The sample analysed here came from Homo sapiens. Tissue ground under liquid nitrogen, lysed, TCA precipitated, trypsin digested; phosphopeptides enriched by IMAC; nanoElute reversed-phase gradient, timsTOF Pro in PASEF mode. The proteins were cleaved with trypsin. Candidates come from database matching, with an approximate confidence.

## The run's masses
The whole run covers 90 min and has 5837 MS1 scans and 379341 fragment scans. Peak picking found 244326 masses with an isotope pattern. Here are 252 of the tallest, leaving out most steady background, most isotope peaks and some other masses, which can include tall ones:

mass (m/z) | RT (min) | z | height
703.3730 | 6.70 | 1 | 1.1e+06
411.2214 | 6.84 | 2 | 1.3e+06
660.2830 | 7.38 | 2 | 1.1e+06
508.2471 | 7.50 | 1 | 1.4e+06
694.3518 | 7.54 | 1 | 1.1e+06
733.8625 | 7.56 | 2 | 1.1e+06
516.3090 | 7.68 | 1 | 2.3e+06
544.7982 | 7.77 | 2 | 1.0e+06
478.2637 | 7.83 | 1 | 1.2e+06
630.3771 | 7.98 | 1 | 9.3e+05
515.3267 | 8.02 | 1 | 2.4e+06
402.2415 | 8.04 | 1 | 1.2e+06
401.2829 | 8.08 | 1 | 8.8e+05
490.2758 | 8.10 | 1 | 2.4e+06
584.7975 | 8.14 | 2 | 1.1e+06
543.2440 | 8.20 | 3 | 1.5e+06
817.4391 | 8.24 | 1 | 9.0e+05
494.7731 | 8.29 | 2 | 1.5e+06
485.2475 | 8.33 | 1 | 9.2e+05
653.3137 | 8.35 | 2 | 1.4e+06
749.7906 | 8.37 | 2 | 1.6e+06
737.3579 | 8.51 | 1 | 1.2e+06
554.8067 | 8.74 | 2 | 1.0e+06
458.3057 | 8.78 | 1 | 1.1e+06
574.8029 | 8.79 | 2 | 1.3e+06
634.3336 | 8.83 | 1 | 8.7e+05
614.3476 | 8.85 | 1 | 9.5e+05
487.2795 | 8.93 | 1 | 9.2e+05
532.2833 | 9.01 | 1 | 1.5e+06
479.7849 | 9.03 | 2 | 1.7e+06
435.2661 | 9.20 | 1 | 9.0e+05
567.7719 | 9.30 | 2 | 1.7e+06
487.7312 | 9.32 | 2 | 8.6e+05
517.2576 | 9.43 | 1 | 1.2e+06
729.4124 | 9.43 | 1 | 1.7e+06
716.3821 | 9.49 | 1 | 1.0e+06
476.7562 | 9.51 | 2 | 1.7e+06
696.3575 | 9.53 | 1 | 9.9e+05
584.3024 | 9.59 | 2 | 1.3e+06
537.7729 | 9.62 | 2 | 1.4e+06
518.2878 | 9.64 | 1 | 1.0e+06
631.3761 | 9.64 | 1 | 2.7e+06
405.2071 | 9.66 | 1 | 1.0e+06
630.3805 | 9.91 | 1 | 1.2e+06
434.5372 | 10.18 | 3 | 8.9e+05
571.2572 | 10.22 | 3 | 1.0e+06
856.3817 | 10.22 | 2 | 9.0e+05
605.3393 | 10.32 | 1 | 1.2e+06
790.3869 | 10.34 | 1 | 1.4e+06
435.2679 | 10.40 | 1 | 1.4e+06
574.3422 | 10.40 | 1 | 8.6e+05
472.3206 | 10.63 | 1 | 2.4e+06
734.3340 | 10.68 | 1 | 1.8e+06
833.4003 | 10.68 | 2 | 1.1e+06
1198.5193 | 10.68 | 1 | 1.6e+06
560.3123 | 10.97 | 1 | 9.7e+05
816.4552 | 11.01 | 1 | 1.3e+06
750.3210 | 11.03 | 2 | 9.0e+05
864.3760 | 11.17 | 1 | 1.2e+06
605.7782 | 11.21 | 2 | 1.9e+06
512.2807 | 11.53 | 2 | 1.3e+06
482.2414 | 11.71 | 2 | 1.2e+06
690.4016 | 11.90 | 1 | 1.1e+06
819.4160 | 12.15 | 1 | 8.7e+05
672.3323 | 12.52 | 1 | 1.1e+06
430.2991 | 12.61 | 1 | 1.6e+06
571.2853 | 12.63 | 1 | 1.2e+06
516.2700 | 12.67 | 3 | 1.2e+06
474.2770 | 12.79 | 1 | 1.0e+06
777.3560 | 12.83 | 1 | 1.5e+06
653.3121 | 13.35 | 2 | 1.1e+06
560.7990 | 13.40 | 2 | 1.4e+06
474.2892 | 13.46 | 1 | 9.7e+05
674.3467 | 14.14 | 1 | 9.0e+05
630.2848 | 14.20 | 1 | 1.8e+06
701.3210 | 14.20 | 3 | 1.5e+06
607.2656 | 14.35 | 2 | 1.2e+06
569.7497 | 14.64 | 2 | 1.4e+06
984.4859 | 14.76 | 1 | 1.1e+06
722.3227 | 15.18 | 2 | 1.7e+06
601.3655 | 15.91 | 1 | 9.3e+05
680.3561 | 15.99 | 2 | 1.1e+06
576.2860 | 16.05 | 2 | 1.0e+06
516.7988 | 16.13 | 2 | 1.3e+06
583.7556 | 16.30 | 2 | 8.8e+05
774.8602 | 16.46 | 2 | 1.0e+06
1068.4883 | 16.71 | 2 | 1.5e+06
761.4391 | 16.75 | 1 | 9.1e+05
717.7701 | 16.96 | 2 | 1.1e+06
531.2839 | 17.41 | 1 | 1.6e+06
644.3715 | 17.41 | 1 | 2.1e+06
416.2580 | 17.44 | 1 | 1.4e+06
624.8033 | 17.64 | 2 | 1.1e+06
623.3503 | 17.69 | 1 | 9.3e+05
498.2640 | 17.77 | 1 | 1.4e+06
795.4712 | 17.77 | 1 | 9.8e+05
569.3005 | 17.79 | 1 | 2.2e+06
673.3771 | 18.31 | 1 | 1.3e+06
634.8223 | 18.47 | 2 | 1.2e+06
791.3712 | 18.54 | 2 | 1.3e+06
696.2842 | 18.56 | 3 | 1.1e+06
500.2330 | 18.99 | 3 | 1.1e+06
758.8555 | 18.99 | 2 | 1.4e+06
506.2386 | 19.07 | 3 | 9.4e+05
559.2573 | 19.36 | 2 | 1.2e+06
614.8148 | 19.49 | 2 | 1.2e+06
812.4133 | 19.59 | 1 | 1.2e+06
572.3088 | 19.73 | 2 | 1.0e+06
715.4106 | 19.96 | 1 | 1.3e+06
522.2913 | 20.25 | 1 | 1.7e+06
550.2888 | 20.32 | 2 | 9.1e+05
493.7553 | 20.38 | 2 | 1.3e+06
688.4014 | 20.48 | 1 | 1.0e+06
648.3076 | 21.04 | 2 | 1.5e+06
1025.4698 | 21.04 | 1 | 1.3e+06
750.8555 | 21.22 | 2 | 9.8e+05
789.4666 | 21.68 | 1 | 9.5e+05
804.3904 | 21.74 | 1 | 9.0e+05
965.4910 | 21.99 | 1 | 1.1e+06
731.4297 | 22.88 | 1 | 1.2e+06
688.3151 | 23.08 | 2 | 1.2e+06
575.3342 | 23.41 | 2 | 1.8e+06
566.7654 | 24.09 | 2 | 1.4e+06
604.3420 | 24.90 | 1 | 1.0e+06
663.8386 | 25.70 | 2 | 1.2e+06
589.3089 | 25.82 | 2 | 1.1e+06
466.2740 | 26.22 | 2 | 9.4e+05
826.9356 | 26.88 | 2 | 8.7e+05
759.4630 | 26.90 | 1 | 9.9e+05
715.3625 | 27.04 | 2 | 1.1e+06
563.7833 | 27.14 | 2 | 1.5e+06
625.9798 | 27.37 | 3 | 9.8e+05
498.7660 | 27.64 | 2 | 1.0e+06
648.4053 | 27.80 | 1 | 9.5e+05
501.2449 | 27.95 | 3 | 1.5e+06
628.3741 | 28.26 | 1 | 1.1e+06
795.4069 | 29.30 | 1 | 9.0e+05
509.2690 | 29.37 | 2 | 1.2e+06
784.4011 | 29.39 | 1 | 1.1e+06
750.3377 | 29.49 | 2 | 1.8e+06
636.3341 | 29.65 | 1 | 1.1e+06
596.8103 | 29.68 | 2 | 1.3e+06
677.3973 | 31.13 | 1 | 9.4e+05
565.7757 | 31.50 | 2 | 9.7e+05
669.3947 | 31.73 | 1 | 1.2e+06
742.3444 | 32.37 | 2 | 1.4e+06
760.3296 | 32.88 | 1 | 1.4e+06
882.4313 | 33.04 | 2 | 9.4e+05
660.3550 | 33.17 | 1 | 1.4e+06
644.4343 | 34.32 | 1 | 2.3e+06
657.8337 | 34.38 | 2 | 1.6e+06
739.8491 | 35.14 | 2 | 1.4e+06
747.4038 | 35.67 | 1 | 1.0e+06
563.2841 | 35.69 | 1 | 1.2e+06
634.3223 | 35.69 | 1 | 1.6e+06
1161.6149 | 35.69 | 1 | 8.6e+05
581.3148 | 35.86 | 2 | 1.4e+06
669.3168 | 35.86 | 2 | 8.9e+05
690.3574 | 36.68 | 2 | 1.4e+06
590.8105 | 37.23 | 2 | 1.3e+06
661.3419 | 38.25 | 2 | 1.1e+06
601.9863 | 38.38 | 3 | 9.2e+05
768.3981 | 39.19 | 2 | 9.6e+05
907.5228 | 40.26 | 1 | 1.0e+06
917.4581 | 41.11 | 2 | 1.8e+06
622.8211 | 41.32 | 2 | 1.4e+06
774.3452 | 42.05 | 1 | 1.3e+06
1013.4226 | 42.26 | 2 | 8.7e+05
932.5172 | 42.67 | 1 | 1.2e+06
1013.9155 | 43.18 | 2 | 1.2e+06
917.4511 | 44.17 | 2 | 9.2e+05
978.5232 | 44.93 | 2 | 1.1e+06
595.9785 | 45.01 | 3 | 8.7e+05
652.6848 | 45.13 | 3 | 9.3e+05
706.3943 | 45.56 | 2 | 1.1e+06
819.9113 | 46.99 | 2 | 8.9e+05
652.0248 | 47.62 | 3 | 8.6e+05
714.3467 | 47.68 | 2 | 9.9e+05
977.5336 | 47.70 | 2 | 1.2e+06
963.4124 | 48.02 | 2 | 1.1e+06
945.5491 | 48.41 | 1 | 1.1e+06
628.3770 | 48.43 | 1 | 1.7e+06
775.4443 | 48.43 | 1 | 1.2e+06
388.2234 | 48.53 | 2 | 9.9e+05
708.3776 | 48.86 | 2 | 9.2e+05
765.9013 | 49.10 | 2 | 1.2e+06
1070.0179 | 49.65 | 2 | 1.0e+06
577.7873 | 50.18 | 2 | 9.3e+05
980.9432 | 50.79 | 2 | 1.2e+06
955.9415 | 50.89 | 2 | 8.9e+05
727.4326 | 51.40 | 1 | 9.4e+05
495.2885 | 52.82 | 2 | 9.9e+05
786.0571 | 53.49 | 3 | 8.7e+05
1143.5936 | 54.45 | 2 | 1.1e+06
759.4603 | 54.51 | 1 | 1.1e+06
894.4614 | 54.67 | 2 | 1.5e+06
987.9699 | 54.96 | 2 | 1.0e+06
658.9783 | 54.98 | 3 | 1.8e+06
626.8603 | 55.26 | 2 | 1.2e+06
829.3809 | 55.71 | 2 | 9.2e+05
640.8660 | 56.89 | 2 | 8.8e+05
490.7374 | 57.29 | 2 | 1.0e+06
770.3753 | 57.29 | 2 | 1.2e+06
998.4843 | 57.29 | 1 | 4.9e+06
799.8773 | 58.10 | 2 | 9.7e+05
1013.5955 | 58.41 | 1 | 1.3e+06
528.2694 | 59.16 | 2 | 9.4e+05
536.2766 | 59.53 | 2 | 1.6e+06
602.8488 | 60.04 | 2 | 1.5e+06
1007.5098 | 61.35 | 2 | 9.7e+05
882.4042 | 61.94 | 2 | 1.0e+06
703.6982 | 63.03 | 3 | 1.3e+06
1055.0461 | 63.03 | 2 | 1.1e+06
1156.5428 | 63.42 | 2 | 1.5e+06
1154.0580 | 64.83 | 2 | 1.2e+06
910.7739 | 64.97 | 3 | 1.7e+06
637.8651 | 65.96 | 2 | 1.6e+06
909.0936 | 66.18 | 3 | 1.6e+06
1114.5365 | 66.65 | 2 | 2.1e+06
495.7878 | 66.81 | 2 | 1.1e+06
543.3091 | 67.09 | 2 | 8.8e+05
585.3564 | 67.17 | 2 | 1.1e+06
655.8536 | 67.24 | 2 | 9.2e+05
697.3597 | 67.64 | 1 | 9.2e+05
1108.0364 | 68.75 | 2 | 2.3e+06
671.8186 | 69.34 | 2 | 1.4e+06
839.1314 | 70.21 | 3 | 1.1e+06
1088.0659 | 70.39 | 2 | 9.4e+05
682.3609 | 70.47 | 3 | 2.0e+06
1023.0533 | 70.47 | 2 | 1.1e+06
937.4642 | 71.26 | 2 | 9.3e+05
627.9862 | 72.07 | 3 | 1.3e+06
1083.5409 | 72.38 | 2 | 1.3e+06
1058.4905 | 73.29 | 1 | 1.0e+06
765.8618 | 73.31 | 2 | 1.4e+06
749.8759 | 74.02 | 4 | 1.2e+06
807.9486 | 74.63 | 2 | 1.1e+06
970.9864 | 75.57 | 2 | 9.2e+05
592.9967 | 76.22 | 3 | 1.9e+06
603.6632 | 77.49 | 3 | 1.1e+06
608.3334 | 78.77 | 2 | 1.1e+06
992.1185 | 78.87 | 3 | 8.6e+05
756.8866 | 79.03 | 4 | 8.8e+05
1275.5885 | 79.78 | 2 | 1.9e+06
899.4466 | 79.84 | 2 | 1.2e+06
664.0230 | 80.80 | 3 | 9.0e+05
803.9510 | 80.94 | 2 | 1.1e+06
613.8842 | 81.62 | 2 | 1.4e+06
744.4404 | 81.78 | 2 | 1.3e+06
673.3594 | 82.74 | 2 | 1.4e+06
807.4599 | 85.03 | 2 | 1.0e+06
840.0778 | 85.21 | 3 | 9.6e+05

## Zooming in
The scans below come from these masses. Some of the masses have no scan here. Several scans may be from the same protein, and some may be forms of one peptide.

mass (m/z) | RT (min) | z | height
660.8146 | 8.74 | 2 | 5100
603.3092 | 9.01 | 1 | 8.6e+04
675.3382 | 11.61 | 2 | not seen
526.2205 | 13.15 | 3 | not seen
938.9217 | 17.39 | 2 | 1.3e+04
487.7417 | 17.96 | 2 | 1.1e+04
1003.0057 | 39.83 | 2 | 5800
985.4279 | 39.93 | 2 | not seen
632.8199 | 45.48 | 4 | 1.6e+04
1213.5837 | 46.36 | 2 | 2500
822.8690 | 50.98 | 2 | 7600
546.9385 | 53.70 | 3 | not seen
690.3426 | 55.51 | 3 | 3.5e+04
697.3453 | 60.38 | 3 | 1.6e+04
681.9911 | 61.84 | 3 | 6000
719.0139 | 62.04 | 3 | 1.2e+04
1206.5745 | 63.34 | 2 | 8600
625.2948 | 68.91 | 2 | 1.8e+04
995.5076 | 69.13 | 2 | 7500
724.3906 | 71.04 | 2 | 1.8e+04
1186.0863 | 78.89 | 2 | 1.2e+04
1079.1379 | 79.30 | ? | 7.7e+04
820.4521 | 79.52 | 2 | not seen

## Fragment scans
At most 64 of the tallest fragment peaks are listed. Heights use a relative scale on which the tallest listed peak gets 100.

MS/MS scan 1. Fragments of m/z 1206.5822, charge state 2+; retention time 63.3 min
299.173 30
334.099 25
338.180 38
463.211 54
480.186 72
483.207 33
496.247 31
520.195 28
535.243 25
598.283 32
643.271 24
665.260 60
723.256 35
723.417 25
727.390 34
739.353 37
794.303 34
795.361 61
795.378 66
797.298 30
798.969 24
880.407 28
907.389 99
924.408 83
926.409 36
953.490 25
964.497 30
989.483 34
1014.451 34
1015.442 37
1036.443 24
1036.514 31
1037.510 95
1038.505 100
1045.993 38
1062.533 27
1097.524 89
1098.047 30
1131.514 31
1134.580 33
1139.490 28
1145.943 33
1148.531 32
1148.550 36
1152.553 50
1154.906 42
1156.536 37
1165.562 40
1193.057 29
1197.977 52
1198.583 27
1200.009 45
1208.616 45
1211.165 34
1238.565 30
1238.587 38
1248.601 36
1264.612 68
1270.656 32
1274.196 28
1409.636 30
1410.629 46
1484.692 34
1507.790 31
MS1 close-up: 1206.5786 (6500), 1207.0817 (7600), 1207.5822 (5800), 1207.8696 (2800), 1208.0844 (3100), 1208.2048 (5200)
Identified fragments: 338.180 = y2, 480.186 = b4, 496.247 = y4, 665.260 = b6, 794.303 = b7, 795.378 = y9, 907.389 = b8, 924.408 = y10, 1037.510 = y11, 1038.505 = y11 iso1, 1097.524 = y21^2+, 1131.514 = b10-17, 1148.531 = b10, 1165.562 = y12, 1264.612 = y13
Possible peptides:
1. AFC[Carbamidomethyl]TGQELQLVQLEGGGGAGTYR	secure
Source protein: EH domain-binding protein 1-like protein 1 (EHBP1L1, Q8N3D4)

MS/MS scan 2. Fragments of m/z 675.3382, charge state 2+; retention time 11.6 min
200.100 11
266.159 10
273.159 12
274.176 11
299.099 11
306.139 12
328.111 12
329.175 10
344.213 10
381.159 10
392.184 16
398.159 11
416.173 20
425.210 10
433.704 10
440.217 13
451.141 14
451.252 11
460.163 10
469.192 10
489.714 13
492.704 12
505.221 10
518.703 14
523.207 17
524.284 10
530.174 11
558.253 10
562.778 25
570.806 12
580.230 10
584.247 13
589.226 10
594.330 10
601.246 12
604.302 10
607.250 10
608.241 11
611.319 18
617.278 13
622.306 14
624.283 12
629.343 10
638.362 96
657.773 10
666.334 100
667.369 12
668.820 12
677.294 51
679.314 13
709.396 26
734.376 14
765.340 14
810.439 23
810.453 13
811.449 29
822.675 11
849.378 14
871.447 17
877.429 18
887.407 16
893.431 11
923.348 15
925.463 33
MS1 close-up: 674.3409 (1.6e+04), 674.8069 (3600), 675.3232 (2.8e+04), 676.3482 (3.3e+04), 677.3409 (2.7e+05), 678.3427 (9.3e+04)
Identified fragments: 416.173 = internal AQDT, 425.210 = b4, 523.207 = b5-17, 524.284 = y5-17, 562.778 = y11^2+, 611.319 = y12^2+, 638.362 = y6, 666.334 = precursor-18^2+, 709.396 = y7, 810.453 = y8, 925.463 = y9
Possible peptides:
1. QPAQDTAPTPAPR	secure
Source protein: EH domain-binding protein 1-like protein 1 (EHBP1L1, Q8N3D4)

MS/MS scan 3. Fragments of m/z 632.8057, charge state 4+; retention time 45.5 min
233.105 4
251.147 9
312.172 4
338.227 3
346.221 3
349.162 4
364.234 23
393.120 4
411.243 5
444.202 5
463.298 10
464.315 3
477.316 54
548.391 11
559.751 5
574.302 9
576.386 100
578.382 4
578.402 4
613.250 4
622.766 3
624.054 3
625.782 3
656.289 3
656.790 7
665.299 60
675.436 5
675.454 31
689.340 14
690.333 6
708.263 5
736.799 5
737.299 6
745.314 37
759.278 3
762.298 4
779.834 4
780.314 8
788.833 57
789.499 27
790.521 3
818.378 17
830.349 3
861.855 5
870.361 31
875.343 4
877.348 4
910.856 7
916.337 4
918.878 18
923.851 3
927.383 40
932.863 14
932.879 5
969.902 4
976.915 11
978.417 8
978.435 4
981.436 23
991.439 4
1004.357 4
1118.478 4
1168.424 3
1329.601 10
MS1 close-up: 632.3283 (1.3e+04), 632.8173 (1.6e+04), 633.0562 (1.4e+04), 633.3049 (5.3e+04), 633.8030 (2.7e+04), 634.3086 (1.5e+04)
Identified fragments: 251.147 = b2, 312.172 = y2, 338.227 = b6^2+, 346.221 = b3-18, 349.162 = internal PNH, 364.234 = b3, 411.243 = y3, 477.316 = b4, 548.391 = a5, 559.751 = y8^2+, 574.302 = y4, 576.386 = b5, 656.289 = y10-18^2+, 656.790 = y10-17^2+, 665.299 = y10^2+, 675.454 = b6, 689.340 = y5, 736.799 = y11-17^2+, 737.299 = y11-17^2+ iso1, 745.314 = y11^2+, 779.834 = y12-18^2+, 780.314 = y12-17^2+, 788.833 = y12^2+, 789.499 = b7, 818.378 = y6, 861.855 = y13-17^2+, 870.361 = y13^2+, 918.878 = y14-17^2+, 927.383 = y14^2+, 976.915 = y15^2+, 981.436 = y7, 1329.601 = y10
Possible peptides:
1. HLILVVNYSC[Carbamidomethyl]PNHYEDYVHR	secure
Source protein: Probable ATP-dependent RNA helicase DDX46 (DDX46, Q7L014)

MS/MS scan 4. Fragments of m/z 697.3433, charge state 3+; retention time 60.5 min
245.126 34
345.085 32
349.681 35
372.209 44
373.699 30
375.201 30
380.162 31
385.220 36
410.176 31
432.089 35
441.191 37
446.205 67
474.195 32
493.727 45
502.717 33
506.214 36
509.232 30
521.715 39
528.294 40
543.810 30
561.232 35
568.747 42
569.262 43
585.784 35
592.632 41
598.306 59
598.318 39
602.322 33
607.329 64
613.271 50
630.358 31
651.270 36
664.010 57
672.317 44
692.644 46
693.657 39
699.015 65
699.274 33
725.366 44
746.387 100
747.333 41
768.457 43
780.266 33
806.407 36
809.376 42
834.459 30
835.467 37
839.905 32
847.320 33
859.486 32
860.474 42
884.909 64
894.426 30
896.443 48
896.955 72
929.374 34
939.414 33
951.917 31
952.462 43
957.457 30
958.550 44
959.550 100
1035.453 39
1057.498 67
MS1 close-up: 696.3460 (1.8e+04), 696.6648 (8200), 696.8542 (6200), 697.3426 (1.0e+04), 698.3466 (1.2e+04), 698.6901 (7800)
Identified fragments: 373.699 = y6^2+, 446.205 = b4, 543.810 = y9^2+, 746.387 = y6, 747.333 = b7, 859.486 = y7, 894.426 = y15-17^2+, 952.462 = y16^2+, 958.550 = y8
Possible peptides:
1. SVVC[Carbamidomethyl]SDVEQQVIVIEEEK	probable
Source protein: Probable ATP-dependent RNA helicase DDX46 (DDX46, Q7L014)

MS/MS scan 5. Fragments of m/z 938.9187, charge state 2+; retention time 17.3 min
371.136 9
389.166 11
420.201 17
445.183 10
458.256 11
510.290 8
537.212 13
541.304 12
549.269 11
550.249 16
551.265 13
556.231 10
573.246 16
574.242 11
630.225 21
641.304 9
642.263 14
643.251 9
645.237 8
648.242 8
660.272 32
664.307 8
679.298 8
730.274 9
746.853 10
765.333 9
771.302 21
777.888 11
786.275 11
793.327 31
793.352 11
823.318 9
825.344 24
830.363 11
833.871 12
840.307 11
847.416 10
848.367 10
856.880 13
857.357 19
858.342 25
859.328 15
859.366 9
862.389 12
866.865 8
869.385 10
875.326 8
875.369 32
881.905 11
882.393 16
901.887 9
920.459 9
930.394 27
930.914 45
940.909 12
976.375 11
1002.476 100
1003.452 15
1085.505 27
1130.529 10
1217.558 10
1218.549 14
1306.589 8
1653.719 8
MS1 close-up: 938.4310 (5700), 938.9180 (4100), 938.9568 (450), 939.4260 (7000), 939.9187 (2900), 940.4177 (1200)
Identified fragments: 371.136 = b3-17, 420.201 = y4, 445.183 = b4, 573.246 = b5, 642.263 = b6-18, 643.251 = b6-17, 660.272 = b6, 730.274 = b7-17, 825.344 = y15^2+, 857.357 = b8-18, 858.342 = b8-17, 875.369 = b8, 881.905 = y16^2+, 930.394 = precursor-17^2+, 1002.476 = y9, 1085.505 = b10, 1130.529 = y10, 1217.558 = y11
Possible peptides:
1. NLC[Carbamidomethyl]GQSSQPLNEEGSEK	secure
Source protein: Transmembrane protein 176B (TMEM176B, Q3YBM2)

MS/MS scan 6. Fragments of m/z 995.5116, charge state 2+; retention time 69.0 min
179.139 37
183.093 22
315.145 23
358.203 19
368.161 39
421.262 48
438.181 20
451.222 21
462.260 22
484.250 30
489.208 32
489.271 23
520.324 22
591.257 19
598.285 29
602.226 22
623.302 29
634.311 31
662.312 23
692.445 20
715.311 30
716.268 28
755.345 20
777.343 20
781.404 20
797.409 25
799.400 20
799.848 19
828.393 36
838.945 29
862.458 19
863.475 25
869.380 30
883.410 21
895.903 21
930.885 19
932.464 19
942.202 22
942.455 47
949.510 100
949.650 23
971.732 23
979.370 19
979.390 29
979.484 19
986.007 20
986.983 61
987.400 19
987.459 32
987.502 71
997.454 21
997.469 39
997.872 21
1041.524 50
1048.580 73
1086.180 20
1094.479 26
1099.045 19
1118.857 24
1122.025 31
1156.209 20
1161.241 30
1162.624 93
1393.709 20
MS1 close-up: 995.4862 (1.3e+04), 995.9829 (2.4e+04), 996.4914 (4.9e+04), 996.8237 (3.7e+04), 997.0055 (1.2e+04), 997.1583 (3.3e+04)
Identified fragments: 421.262 = y3, 520.324 = y4, 602.226 = b5, 715.311 = b6, 828.393 = b7, 838.945 = y15^2+, 942.455 = b8, 949.510 = y9, 986.983 = precursor-17^2+, 1041.524 = b9, 1048.580 = y10, 1162.624 = y11
Possible peptides:
1. NQAQC[Carbamidomethyl]LINVSGDAVVFVR	probable
Source protein: C2 domain-containing protein 5 (C2CD5, Q86YS7)

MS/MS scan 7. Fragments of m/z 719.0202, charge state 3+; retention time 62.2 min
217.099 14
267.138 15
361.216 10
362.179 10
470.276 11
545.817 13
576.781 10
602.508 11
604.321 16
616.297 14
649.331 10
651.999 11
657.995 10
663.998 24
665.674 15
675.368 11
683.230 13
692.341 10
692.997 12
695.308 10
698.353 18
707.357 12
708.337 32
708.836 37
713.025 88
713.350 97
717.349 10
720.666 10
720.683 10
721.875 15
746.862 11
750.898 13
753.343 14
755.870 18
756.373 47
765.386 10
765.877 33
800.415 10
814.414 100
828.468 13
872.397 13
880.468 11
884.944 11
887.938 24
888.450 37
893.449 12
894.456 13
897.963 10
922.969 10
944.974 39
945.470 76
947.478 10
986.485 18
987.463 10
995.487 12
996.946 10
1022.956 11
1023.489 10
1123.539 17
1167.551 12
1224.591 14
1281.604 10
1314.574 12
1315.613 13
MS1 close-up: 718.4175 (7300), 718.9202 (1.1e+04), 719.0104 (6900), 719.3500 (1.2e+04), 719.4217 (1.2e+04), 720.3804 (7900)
Identified fragments: 267.138 = y2, 604.321 = b6, 708.337 = b13^2+, 708.836 = b13^2+ iso1, 713.025 = precursor-18^3+, 713.350 = precursor-17^3+, 755.870 = b14-18^2+, 756.373 = b14-17^2+, 814.414 = b15^2+, 887.938 = b16^2+, 944.974 = b17^2+, 945.470 = b17^2+ iso1, 986.485 = y8-18, 987.463 = y8-17, 995.487 = b18^2+, 1123.539 = y9-18
Possible peptides:
1. NAPLHAPPSEHYTIVFNTF	favoured
Source protein: Plasma membrane calcium-transporting ATPase 1 (ATP2B1, P20020), if the peptide is right

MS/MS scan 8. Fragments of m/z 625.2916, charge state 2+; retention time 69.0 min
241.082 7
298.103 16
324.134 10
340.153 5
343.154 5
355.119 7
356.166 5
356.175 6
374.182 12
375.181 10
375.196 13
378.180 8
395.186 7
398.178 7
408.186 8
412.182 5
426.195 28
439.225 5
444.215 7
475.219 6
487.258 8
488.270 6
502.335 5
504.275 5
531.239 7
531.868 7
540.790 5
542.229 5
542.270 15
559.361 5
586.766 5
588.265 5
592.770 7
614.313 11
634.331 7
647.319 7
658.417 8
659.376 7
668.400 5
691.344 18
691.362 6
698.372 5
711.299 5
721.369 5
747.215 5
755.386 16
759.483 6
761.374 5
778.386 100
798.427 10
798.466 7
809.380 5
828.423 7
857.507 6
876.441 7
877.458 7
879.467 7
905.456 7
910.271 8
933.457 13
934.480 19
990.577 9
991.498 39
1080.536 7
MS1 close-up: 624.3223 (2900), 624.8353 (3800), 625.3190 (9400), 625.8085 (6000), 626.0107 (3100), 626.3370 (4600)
Identified fragments: 241.082 = b2-18, 298.103 = b3-18, 355.119 = b4-18, 374.182 = y3, 439.225 = y8^2+, 487.258 = y4, 634.331 = y5, 691.362 = y6, 778.386 = y7, 877.458 = y8, 934.480 = y9, 991.498 = y10
Possible peptides:
1. EEGGVSGFLHAF	secure
Source protein: C2 domain-containing protein 5 (C2CD5, Q86YS7)

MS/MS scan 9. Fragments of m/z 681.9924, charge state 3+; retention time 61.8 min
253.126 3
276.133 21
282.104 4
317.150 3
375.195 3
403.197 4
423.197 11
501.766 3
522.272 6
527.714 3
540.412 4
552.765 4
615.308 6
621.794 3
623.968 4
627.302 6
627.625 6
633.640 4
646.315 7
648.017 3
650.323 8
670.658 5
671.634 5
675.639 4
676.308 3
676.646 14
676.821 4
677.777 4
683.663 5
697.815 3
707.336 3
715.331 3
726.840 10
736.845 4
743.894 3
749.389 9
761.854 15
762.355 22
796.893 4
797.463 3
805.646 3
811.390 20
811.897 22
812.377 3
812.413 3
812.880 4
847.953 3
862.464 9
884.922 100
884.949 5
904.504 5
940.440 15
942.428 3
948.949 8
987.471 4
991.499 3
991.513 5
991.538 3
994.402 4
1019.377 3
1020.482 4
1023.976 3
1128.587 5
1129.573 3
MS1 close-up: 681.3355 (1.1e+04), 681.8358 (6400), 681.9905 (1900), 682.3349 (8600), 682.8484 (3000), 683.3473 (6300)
Identified fragments: 276.133 = b2, 317.150 = y5-17^2+, 375.195 = y6^2+, 423.197 = b3, 522.272 = b4, 646.315 = y10^2+, 650.323 = y5, 676.308 = precursor-17^3+, 749.389 = y6, 761.854 = y12^2+, 762.355 = y12^2+ iso1, 811.390 = y13^2+, 811.897 = y13^2+ iso1, 862.464 = y7, 884.922 = y14^2+, 940.440 = b15-18^2+, 948.949 = y15^2+, 991.513 = y8, 1128.587 = y9
Possible peptides:
1. FQFVAC[Carbamidomethyl]YHELVLEC[Carbamidomethyl]TK	secure
Source protein: EH domain-binding protein 1-like protein 1 (EHBP1L1, Q8N3D4)

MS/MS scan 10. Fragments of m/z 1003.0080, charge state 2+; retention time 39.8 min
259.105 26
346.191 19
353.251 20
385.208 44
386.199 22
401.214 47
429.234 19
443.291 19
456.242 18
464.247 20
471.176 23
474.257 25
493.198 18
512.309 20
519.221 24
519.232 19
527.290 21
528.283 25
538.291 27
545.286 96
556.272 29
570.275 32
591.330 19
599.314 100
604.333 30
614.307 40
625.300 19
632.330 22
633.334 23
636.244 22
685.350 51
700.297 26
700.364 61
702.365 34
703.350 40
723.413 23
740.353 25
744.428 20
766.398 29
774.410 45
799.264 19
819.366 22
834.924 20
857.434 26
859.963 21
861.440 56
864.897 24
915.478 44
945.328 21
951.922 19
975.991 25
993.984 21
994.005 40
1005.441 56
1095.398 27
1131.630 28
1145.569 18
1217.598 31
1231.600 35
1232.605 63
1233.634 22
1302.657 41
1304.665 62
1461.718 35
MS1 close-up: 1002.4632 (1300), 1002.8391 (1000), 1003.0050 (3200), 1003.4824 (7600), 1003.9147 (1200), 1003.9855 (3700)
Identified fragments: 385.208 = b4-18, 401.214 = y3, 456.242 = b5-18, 474.257 = b5, 527.290 = b6-18, 545.286 = b6, 599.314 = y5, 604.333 = a7, 614.307 = b7-18, 632.330 = b7, 685.350 = b8-18, 700.364 = y6, 703.350 = b8, 766.398 = y15^2+, 774.410 = b9, 861.440 = b10, 994.005 = precursor-18^2+, 1231.600 = y11, 1302.657 = y12
Possible peptides:
1. TTSLAASAASTETLTPTPER	probable
Source protein: Proline-serine-threonine phosphatase-interacting protein 1 (PSTPIP1, O43586)

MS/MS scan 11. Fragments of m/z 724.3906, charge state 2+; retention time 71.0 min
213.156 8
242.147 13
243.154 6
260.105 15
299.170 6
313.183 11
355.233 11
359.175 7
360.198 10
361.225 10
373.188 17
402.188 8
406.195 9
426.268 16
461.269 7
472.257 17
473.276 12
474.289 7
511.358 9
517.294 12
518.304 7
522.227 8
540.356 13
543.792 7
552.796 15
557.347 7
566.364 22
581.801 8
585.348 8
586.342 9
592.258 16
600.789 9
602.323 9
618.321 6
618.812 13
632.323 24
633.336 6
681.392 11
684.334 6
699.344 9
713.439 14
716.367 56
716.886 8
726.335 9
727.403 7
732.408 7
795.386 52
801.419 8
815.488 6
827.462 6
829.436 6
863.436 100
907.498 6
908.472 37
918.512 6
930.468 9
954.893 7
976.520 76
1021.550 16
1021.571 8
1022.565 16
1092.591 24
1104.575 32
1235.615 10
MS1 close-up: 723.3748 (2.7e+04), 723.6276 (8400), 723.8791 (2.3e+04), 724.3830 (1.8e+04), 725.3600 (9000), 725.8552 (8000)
Identified fragments: 213.156 = b2, 242.147 = internal QL, 260.105 = internal MQ, 299.170 = internal INA, 360.198 = y3, 373.188 = internal LMQ, 472.257 = b4, 473.276 = y4, 543.792 = y9-18^2+, 552.796 = y9^2+, 557.347 = a5, 585.348 = b5, 602.323 = y5, 699.344 = y6-17, 716.367 = y6, 732.408 = b6, 863.436 = y7, 976.520 = y8, 1104.575 = y9, 1235.615 = y10
Possible peptides:
1. VLMQLFNEINAR	secure
Source protein: Plasma membrane calcium-transporting ATPase 1 (ATP2B1, P20020)

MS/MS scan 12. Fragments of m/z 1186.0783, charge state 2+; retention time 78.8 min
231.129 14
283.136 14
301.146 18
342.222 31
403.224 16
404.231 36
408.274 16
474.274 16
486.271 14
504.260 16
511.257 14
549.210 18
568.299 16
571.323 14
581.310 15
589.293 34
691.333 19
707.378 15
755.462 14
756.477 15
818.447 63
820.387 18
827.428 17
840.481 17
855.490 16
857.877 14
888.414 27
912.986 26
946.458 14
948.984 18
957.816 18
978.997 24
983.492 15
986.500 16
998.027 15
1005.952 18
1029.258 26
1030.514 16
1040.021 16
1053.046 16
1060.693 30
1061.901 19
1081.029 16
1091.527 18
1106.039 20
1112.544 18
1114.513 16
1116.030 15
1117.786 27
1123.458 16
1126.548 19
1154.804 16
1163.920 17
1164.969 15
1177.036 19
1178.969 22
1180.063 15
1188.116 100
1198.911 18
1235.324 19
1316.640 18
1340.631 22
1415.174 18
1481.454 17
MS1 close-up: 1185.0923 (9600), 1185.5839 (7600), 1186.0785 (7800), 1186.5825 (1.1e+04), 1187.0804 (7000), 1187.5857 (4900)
Identified fragments: 403.224 = y4, 474.274 = b5, 589.293 = b6, 818.447 = y9, 986.500 = b10, 1106.039 = y22-18^2+
Possible peptides:
1. AAFLADPVSNMAMAYGSSLAAQGK	uncertain
Source protein: Protein YIF1B (YIF1B, Q5BJH7), if the peptide is right

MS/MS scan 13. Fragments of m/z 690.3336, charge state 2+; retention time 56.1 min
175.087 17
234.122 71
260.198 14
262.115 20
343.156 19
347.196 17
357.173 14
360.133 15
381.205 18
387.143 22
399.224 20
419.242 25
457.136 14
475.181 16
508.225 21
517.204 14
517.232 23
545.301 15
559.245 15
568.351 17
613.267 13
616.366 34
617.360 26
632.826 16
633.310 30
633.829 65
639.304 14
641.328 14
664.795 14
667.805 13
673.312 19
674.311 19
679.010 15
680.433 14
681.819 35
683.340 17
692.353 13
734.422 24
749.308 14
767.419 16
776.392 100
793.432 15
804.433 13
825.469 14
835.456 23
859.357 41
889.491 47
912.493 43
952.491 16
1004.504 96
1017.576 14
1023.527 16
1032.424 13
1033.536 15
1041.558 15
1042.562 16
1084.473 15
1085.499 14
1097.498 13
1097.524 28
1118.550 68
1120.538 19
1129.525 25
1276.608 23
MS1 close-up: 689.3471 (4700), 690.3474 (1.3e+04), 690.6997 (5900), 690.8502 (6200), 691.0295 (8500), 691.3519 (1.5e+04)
Identified fragments: 234.122 = a2, 260.198 = y2, 262.115 = b2, 357.173 = internal ENL, 517.204 = internal LC[Carbamidomethyl]EN, 616.366 = y5, 633.310 = y10^2+, 681.819 = precursor-17^2+, 776.392 = y6, 889.491 = y7, 1004.504 = y8, 1118.550 = y9
Possible peptides:
1. NFNDLC[Carbamidomethyl]ENLLK	secure
Source protein: C2 domain-containing protein 5 (C2CD5, Q86YS7)

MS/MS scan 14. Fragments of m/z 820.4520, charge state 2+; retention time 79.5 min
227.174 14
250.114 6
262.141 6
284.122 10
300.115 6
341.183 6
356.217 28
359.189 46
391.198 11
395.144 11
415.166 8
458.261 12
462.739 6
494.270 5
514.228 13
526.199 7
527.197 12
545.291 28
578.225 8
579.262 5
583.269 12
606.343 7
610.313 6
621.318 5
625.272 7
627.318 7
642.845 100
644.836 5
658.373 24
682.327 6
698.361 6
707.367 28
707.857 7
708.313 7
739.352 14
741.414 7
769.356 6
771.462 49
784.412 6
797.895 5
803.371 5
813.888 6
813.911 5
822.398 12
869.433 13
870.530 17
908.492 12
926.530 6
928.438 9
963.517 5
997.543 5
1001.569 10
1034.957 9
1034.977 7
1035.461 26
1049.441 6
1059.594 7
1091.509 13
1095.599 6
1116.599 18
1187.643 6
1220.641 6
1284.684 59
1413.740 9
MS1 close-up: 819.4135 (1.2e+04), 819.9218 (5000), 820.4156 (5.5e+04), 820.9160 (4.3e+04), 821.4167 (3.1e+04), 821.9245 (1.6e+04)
Identified fragments: 227.174 = b2, 262.141 = y2, 284.122 = internal PAD, 341.183 = y3-18, 356.217 = b3, 359.189 = y3, 415.166 = internal PADM, 458.261 = y4, 514.228 = internal PADMV, 545.291 = y5, 621.318 = b6-18, 627.318 = internal PADMVL, 642.845 = y12^2+, 658.373 = y6, 698.361 = y13-18^2+, 707.367 = y13^2+, 771.462 = y7, 869.433 = b8, 870.530 = y8, 1001.569 = y9, 1095.599 = b10, 1116.599 = y10, 1187.643 = y11, 1284.684 = y12, 1413.740 = y13
Possible peptides:
1. LLEPADMVLLSVPDK	secure
Source protein: EH domain-binding protein 1-like protein 1 (EHBP1L1, Q8N3D4)

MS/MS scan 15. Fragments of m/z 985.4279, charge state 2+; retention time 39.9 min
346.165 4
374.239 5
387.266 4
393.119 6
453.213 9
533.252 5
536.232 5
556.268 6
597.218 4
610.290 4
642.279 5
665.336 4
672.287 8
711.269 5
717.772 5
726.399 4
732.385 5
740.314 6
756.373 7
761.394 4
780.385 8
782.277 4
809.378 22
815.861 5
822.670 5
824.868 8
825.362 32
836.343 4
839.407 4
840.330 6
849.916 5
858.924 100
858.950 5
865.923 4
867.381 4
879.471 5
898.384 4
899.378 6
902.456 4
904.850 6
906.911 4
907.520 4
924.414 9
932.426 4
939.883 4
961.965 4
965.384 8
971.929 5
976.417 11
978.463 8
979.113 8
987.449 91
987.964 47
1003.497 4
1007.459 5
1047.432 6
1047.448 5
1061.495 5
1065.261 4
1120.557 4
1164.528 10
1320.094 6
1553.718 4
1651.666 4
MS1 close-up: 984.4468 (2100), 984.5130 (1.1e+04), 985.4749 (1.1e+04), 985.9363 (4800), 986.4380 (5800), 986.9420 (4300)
Identified fragments: 453.213 = y3, 809.378 = y6, 815.861 = y14-18^2+, 824.868 = y14^2+, 898.384 = b16^2+, 976.417 = precursor-18^2+, 1047.432 = b9
Possible peptides:
1. ASYPC[Carbamidomethyl]MSLHGGIDQYDR	probable
Source protein: Probable ATP-dependent RNA helicase DDX46 (DDX46, Q7L014)

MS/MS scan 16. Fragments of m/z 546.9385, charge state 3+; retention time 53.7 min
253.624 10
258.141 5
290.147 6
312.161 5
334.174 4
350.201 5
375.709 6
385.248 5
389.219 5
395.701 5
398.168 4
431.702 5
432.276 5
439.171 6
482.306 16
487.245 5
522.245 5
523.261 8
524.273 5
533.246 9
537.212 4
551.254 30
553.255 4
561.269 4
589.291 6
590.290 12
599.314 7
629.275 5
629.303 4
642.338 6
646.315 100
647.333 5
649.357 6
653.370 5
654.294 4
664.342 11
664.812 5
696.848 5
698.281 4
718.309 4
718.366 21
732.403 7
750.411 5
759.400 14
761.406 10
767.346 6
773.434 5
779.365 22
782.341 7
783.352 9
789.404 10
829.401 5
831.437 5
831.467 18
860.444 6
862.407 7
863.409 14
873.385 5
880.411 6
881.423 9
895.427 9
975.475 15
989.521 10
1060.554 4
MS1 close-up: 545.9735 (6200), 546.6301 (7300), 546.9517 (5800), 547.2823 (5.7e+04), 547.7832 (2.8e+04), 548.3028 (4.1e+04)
Identified fragments: 290.147 = y2, 389.219 = y3, 431.702 = b8-18^2+, 523.261 = a5, 533.246 = b5-18, 551.254 = b5, 589.291 = y5, 646.315 = y6, 664.342 = b6, 759.400 = y7, 779.365 = b7, 860.444 = y8, 862.407 = b8-18, 880.411 = b8, 975.475 = y9
Possible peptides:
1. HGENIIDTLGAEVDR	secure
Source protein: Proton-coupled zinc antiporter SLC30A9, mitochondrial (SLC30A9, Q6PML9)
Further peaks fit a co-eluting peptide: VLEVHATVFC[Carbamidomethyl]PPLR, charge 3, m/z 546.63; its peaks: 482.306 = y4, 642.338 = y5, 750.411 = b7, 789.404 = y6, 989.521 = y8, 1060.554 = y9

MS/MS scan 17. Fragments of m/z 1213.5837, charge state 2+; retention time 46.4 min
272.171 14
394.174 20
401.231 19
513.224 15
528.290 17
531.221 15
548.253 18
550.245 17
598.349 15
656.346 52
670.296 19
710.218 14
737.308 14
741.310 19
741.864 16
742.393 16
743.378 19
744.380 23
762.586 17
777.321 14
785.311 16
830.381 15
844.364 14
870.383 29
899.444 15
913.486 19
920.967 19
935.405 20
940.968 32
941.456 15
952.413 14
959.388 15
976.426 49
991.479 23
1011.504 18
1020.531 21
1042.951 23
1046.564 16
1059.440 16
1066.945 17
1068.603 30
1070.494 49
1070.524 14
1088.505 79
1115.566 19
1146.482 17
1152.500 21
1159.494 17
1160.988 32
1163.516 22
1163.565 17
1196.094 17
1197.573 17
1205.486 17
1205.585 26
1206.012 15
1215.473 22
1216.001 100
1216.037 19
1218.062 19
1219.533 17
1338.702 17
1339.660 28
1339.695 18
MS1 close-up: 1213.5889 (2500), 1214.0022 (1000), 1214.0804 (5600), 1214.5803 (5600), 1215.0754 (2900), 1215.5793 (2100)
Identified fragments: 272.171 = y2, 528.290 = y6, 656.346 = y8, 670.296 = b7-18, 743.378 = y9, 870.383 = b9-18, 913.486 = y11, 1011.504 = y22-18^2+, 1020.531 = y22^2+, 1070.494 = b11-18, 1088.505 = b11
Possible peptides:
1. EAEGSLTEASLPEAQVASGAGAGAPR	probable
Source protein: EH domain-binding protein 1-like protein 1 (EHBP1L1, Q8N3D4)

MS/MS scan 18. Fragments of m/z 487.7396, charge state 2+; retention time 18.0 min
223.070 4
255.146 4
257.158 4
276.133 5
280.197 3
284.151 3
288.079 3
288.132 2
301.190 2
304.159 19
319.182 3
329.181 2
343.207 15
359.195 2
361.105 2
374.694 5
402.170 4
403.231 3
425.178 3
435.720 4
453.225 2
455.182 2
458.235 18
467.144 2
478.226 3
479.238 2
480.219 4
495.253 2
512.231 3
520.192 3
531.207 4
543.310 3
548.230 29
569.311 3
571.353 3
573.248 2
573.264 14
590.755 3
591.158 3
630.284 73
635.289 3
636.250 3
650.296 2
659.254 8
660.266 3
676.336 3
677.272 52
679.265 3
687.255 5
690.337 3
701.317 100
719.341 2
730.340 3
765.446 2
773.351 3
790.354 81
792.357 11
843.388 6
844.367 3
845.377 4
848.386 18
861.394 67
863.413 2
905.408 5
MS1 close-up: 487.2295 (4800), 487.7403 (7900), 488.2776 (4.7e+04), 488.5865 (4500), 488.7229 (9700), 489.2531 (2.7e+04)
Identified fragments: 304.159 = y2, 531.207 = y4-17, 548.230 = y4, 659.254 = y5-18, 677.272 = y5, 790.354 = y6, 843.388 = y7-18, 844.367 = y7-17, 861.394 = y7
Possible peptides:
1. IALEEDER	secure
Source protein: EH domain-binding protein 1-like protein 1 (EHBP1L1, Q8N3D4)

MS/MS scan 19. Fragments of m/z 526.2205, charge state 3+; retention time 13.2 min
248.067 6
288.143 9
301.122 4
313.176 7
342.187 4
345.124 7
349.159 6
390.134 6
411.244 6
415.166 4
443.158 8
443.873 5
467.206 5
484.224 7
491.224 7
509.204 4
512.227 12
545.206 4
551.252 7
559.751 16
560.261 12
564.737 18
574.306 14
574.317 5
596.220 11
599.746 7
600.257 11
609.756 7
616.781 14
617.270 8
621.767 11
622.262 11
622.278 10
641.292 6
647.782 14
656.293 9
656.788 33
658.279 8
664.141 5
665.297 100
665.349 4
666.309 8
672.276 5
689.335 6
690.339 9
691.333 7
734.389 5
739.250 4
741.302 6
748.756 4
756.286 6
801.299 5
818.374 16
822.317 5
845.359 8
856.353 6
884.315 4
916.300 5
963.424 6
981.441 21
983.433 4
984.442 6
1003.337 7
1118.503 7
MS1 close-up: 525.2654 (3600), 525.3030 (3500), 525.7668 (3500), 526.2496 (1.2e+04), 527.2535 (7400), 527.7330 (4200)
Relative to scan 3, the neutral mass is about 951.55 Da lighter. The peaks in common include that scan's y3, y4, y5, y6, y7, y8^2+ and y10^2+.
Identified fragments: 248.067 = b2, 345.124 = b3, 349.159 = internal PNH, 411.244 = y3, 491.224 = y7^2+, 559.751 = y8^2+, 574.306 = y4, 596.220 = b5, 616.781 = y9^2+, 656.293 = y10-18^2+, 656.788 = y10-17^2+, 665.297 = y10^2+, 689.335 = y5, 756.286 = internal PNHYED, 818.374 = y6, 963.424 = y7-18, 981.441 = y7, 1003.337 = b8, 1118.503 = y8
Possible peptides:
1. SC[Carbamidomethyl]PNHYEDYVHR	secure
Source protein: Probable ATP-dependent RNA helicase DDX46 (DDX46, Q7L014)

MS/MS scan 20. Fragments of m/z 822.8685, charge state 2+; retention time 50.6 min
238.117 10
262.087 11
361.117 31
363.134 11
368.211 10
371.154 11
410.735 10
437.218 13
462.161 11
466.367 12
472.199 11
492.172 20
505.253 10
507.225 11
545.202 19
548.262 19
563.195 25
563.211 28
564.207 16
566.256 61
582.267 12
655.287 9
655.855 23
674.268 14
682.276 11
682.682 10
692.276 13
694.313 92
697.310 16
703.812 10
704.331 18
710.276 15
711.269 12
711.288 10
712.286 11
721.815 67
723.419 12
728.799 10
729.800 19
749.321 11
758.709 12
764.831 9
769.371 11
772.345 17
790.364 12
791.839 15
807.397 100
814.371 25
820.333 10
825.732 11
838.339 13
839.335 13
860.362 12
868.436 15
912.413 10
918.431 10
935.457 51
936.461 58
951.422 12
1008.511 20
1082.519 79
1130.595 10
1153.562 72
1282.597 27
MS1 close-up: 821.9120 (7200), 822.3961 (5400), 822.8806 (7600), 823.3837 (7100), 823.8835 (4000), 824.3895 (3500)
Identified fragments: 262.087 = internal TC[Carbamidomethyl], 361.117 = internal C[Carbamidomethyl]EA, 363.134 = b3, 437.218 = y3, 462.161 = internal TC[Carbamidomethyl]EA, 492.172 = b4, 545.202 = b5-18, 563.211 = b5, 566.256 = y4, 692.276 = b6-18, 694.313 = y5, 710.276 = b6, 721.815 = y11^2+, 772.345 = y12^2+, 790.364 = y6-17, 807.397 = y6, 820.333 = b7-18, 838.339 = b7, 839.335 = b7 iso1, 918.431 = y7-17, 935.457 = y7, 936.461 = y7 iso1, 951.422 = b8, 1082.519 = y8, 1153.562 = y9, 1282.597 = y10
Possible peptides:
1. TTC[Carbamidomethyl]EAFQLQEFDR	secure
Source protein: Proline-serine-threonine phosphatase-interacting protein 1 (PSTPIP1, O43586)

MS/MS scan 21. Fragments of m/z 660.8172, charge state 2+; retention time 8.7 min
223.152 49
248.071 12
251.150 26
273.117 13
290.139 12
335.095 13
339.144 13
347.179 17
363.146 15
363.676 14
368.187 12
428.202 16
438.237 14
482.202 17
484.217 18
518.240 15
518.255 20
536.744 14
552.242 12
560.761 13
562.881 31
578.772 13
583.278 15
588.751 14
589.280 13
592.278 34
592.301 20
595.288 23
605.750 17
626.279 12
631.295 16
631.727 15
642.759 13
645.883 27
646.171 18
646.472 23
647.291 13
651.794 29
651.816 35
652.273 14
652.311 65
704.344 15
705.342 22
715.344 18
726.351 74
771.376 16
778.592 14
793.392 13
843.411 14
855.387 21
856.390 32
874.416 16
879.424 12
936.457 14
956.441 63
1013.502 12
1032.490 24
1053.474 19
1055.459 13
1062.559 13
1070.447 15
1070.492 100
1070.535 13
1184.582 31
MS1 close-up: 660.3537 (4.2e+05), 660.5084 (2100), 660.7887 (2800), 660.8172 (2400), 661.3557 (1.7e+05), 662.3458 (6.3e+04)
Identified fragments: 223.152 = a2, 251.150 = b2, 273.117 = y2-17, 347.179 = b3-18, 363.676 = y6^2+, 428.202 = y7^2+, 518.255 = y4, 583.278 = y10-18^2+, 592.278 = y10^2+, 595.288 = b5, 651.816 = precursor-18^2+, 652.311 = precursor-17^2+, 726.351 = y6, 855.387 = y7, 956.441 = y8, 1053.474 = y9-17, 1070.492 = y9
Possible peptides:
1. HLNTEHALDDR	secure
Source protein: Forkhead box protein P4 (FOXP4, Q8IVH2)

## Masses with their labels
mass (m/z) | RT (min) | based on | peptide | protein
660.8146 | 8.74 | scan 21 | HLNTEHALDDR | FOXP4
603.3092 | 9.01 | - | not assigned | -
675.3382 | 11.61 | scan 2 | QPAQDTAPTPAPR | EHBP1L1
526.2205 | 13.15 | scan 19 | SC[Carbamidomethyl]PNHYEDYVHR | DDX46
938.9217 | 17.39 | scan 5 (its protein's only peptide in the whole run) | NLC[Carbamidomethyl]GQSSQPLNEEGSEK | TMEM176B (rests on one peptide)
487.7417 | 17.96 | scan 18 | IALEEDER | EHBP1L1
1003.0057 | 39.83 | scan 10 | TTSLAASAASTETLTPTPER | PSTPIP1
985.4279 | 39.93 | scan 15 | ASYPC[Carbamidomethyl]MSLHGGIDQYDR | DDX46
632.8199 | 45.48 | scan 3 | HLILVVNYSC[Carbamidomethyl]PNHYEDYVHR | DDX46
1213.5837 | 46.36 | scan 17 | EAEGSLTEASLPEAQVASGAGAGAPR | EHBP1L1
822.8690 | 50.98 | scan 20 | TTC[Carbamidomethyl]EAFQLQEFDR | PSTPIP1
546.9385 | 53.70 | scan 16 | HGENIIDTLGAEVDR | SLC30A9
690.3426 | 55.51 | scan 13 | NFNDLC[Carbamidomethyl]ENLLK | C2CD5
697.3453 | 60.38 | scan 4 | SVVC[Carbamidomethyl]SDVEQQVIVIEEEK | DDX46
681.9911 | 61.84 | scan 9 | FQFVAC[Carbamidomethyl]YHELVLEC[Carbamidomethyl]TK | EHBP1L1
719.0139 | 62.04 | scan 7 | NAPLHAPPSEHYTIVFNTF (uncertain) | ATP2B1, if the peptide is right
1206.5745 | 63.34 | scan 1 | AFC[Carbamidomethyl]TGQELQLVQLEGGGGAGTYR | EHBP1L1
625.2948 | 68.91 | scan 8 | EEGGVSGFLHAF | C2CD5
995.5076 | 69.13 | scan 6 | NQAQC[Carbamidomethyl]LINVSGDAVVFVR | C2CD5
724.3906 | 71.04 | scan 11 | VLMQLFNEINAR | ATP2B1
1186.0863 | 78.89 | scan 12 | AAFLADPVSNMAMAYGSSLAAQGK (uncertain) | YIF1B, if the peptide is right
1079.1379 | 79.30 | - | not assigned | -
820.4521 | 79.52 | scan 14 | LLEPADMVLLSVPDK | EHBP1L1

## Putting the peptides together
- Scans 1, 2, 9, 14, 17 and 18: 6 peptides of EH domain-binding protein 1-like protein 1 (EHBP1L1, Q8N3D4). These scans cover residues 18-33, 293-305, 989-1014, 1113-1127, 1139-1161 and 1491-1498 of its 1523 residues.
- Scans 3, 4, 15 and 19: 4 peptides of Probable ATP-dependent RNA helicase DDX46 (DDX46, Q7L014). These scans cover residues 587-604, 642-658 and 687-706 of its 1031 residues.
- Scans 6, 8 and 13: 3 peptides of C2 domain-containing protein 5 (C2CD5, Q86YS7). These scans cover residues 746-756, 908-919 and 956-973 of its 1000 residues.
- Scans 10 and 20: 2 peptides of Proline-serine-threonine phosphatase-interacting protein 1 (PSTPIP1, O43586). These scans cover residues 211-223 and 321-340 of its 416 residues.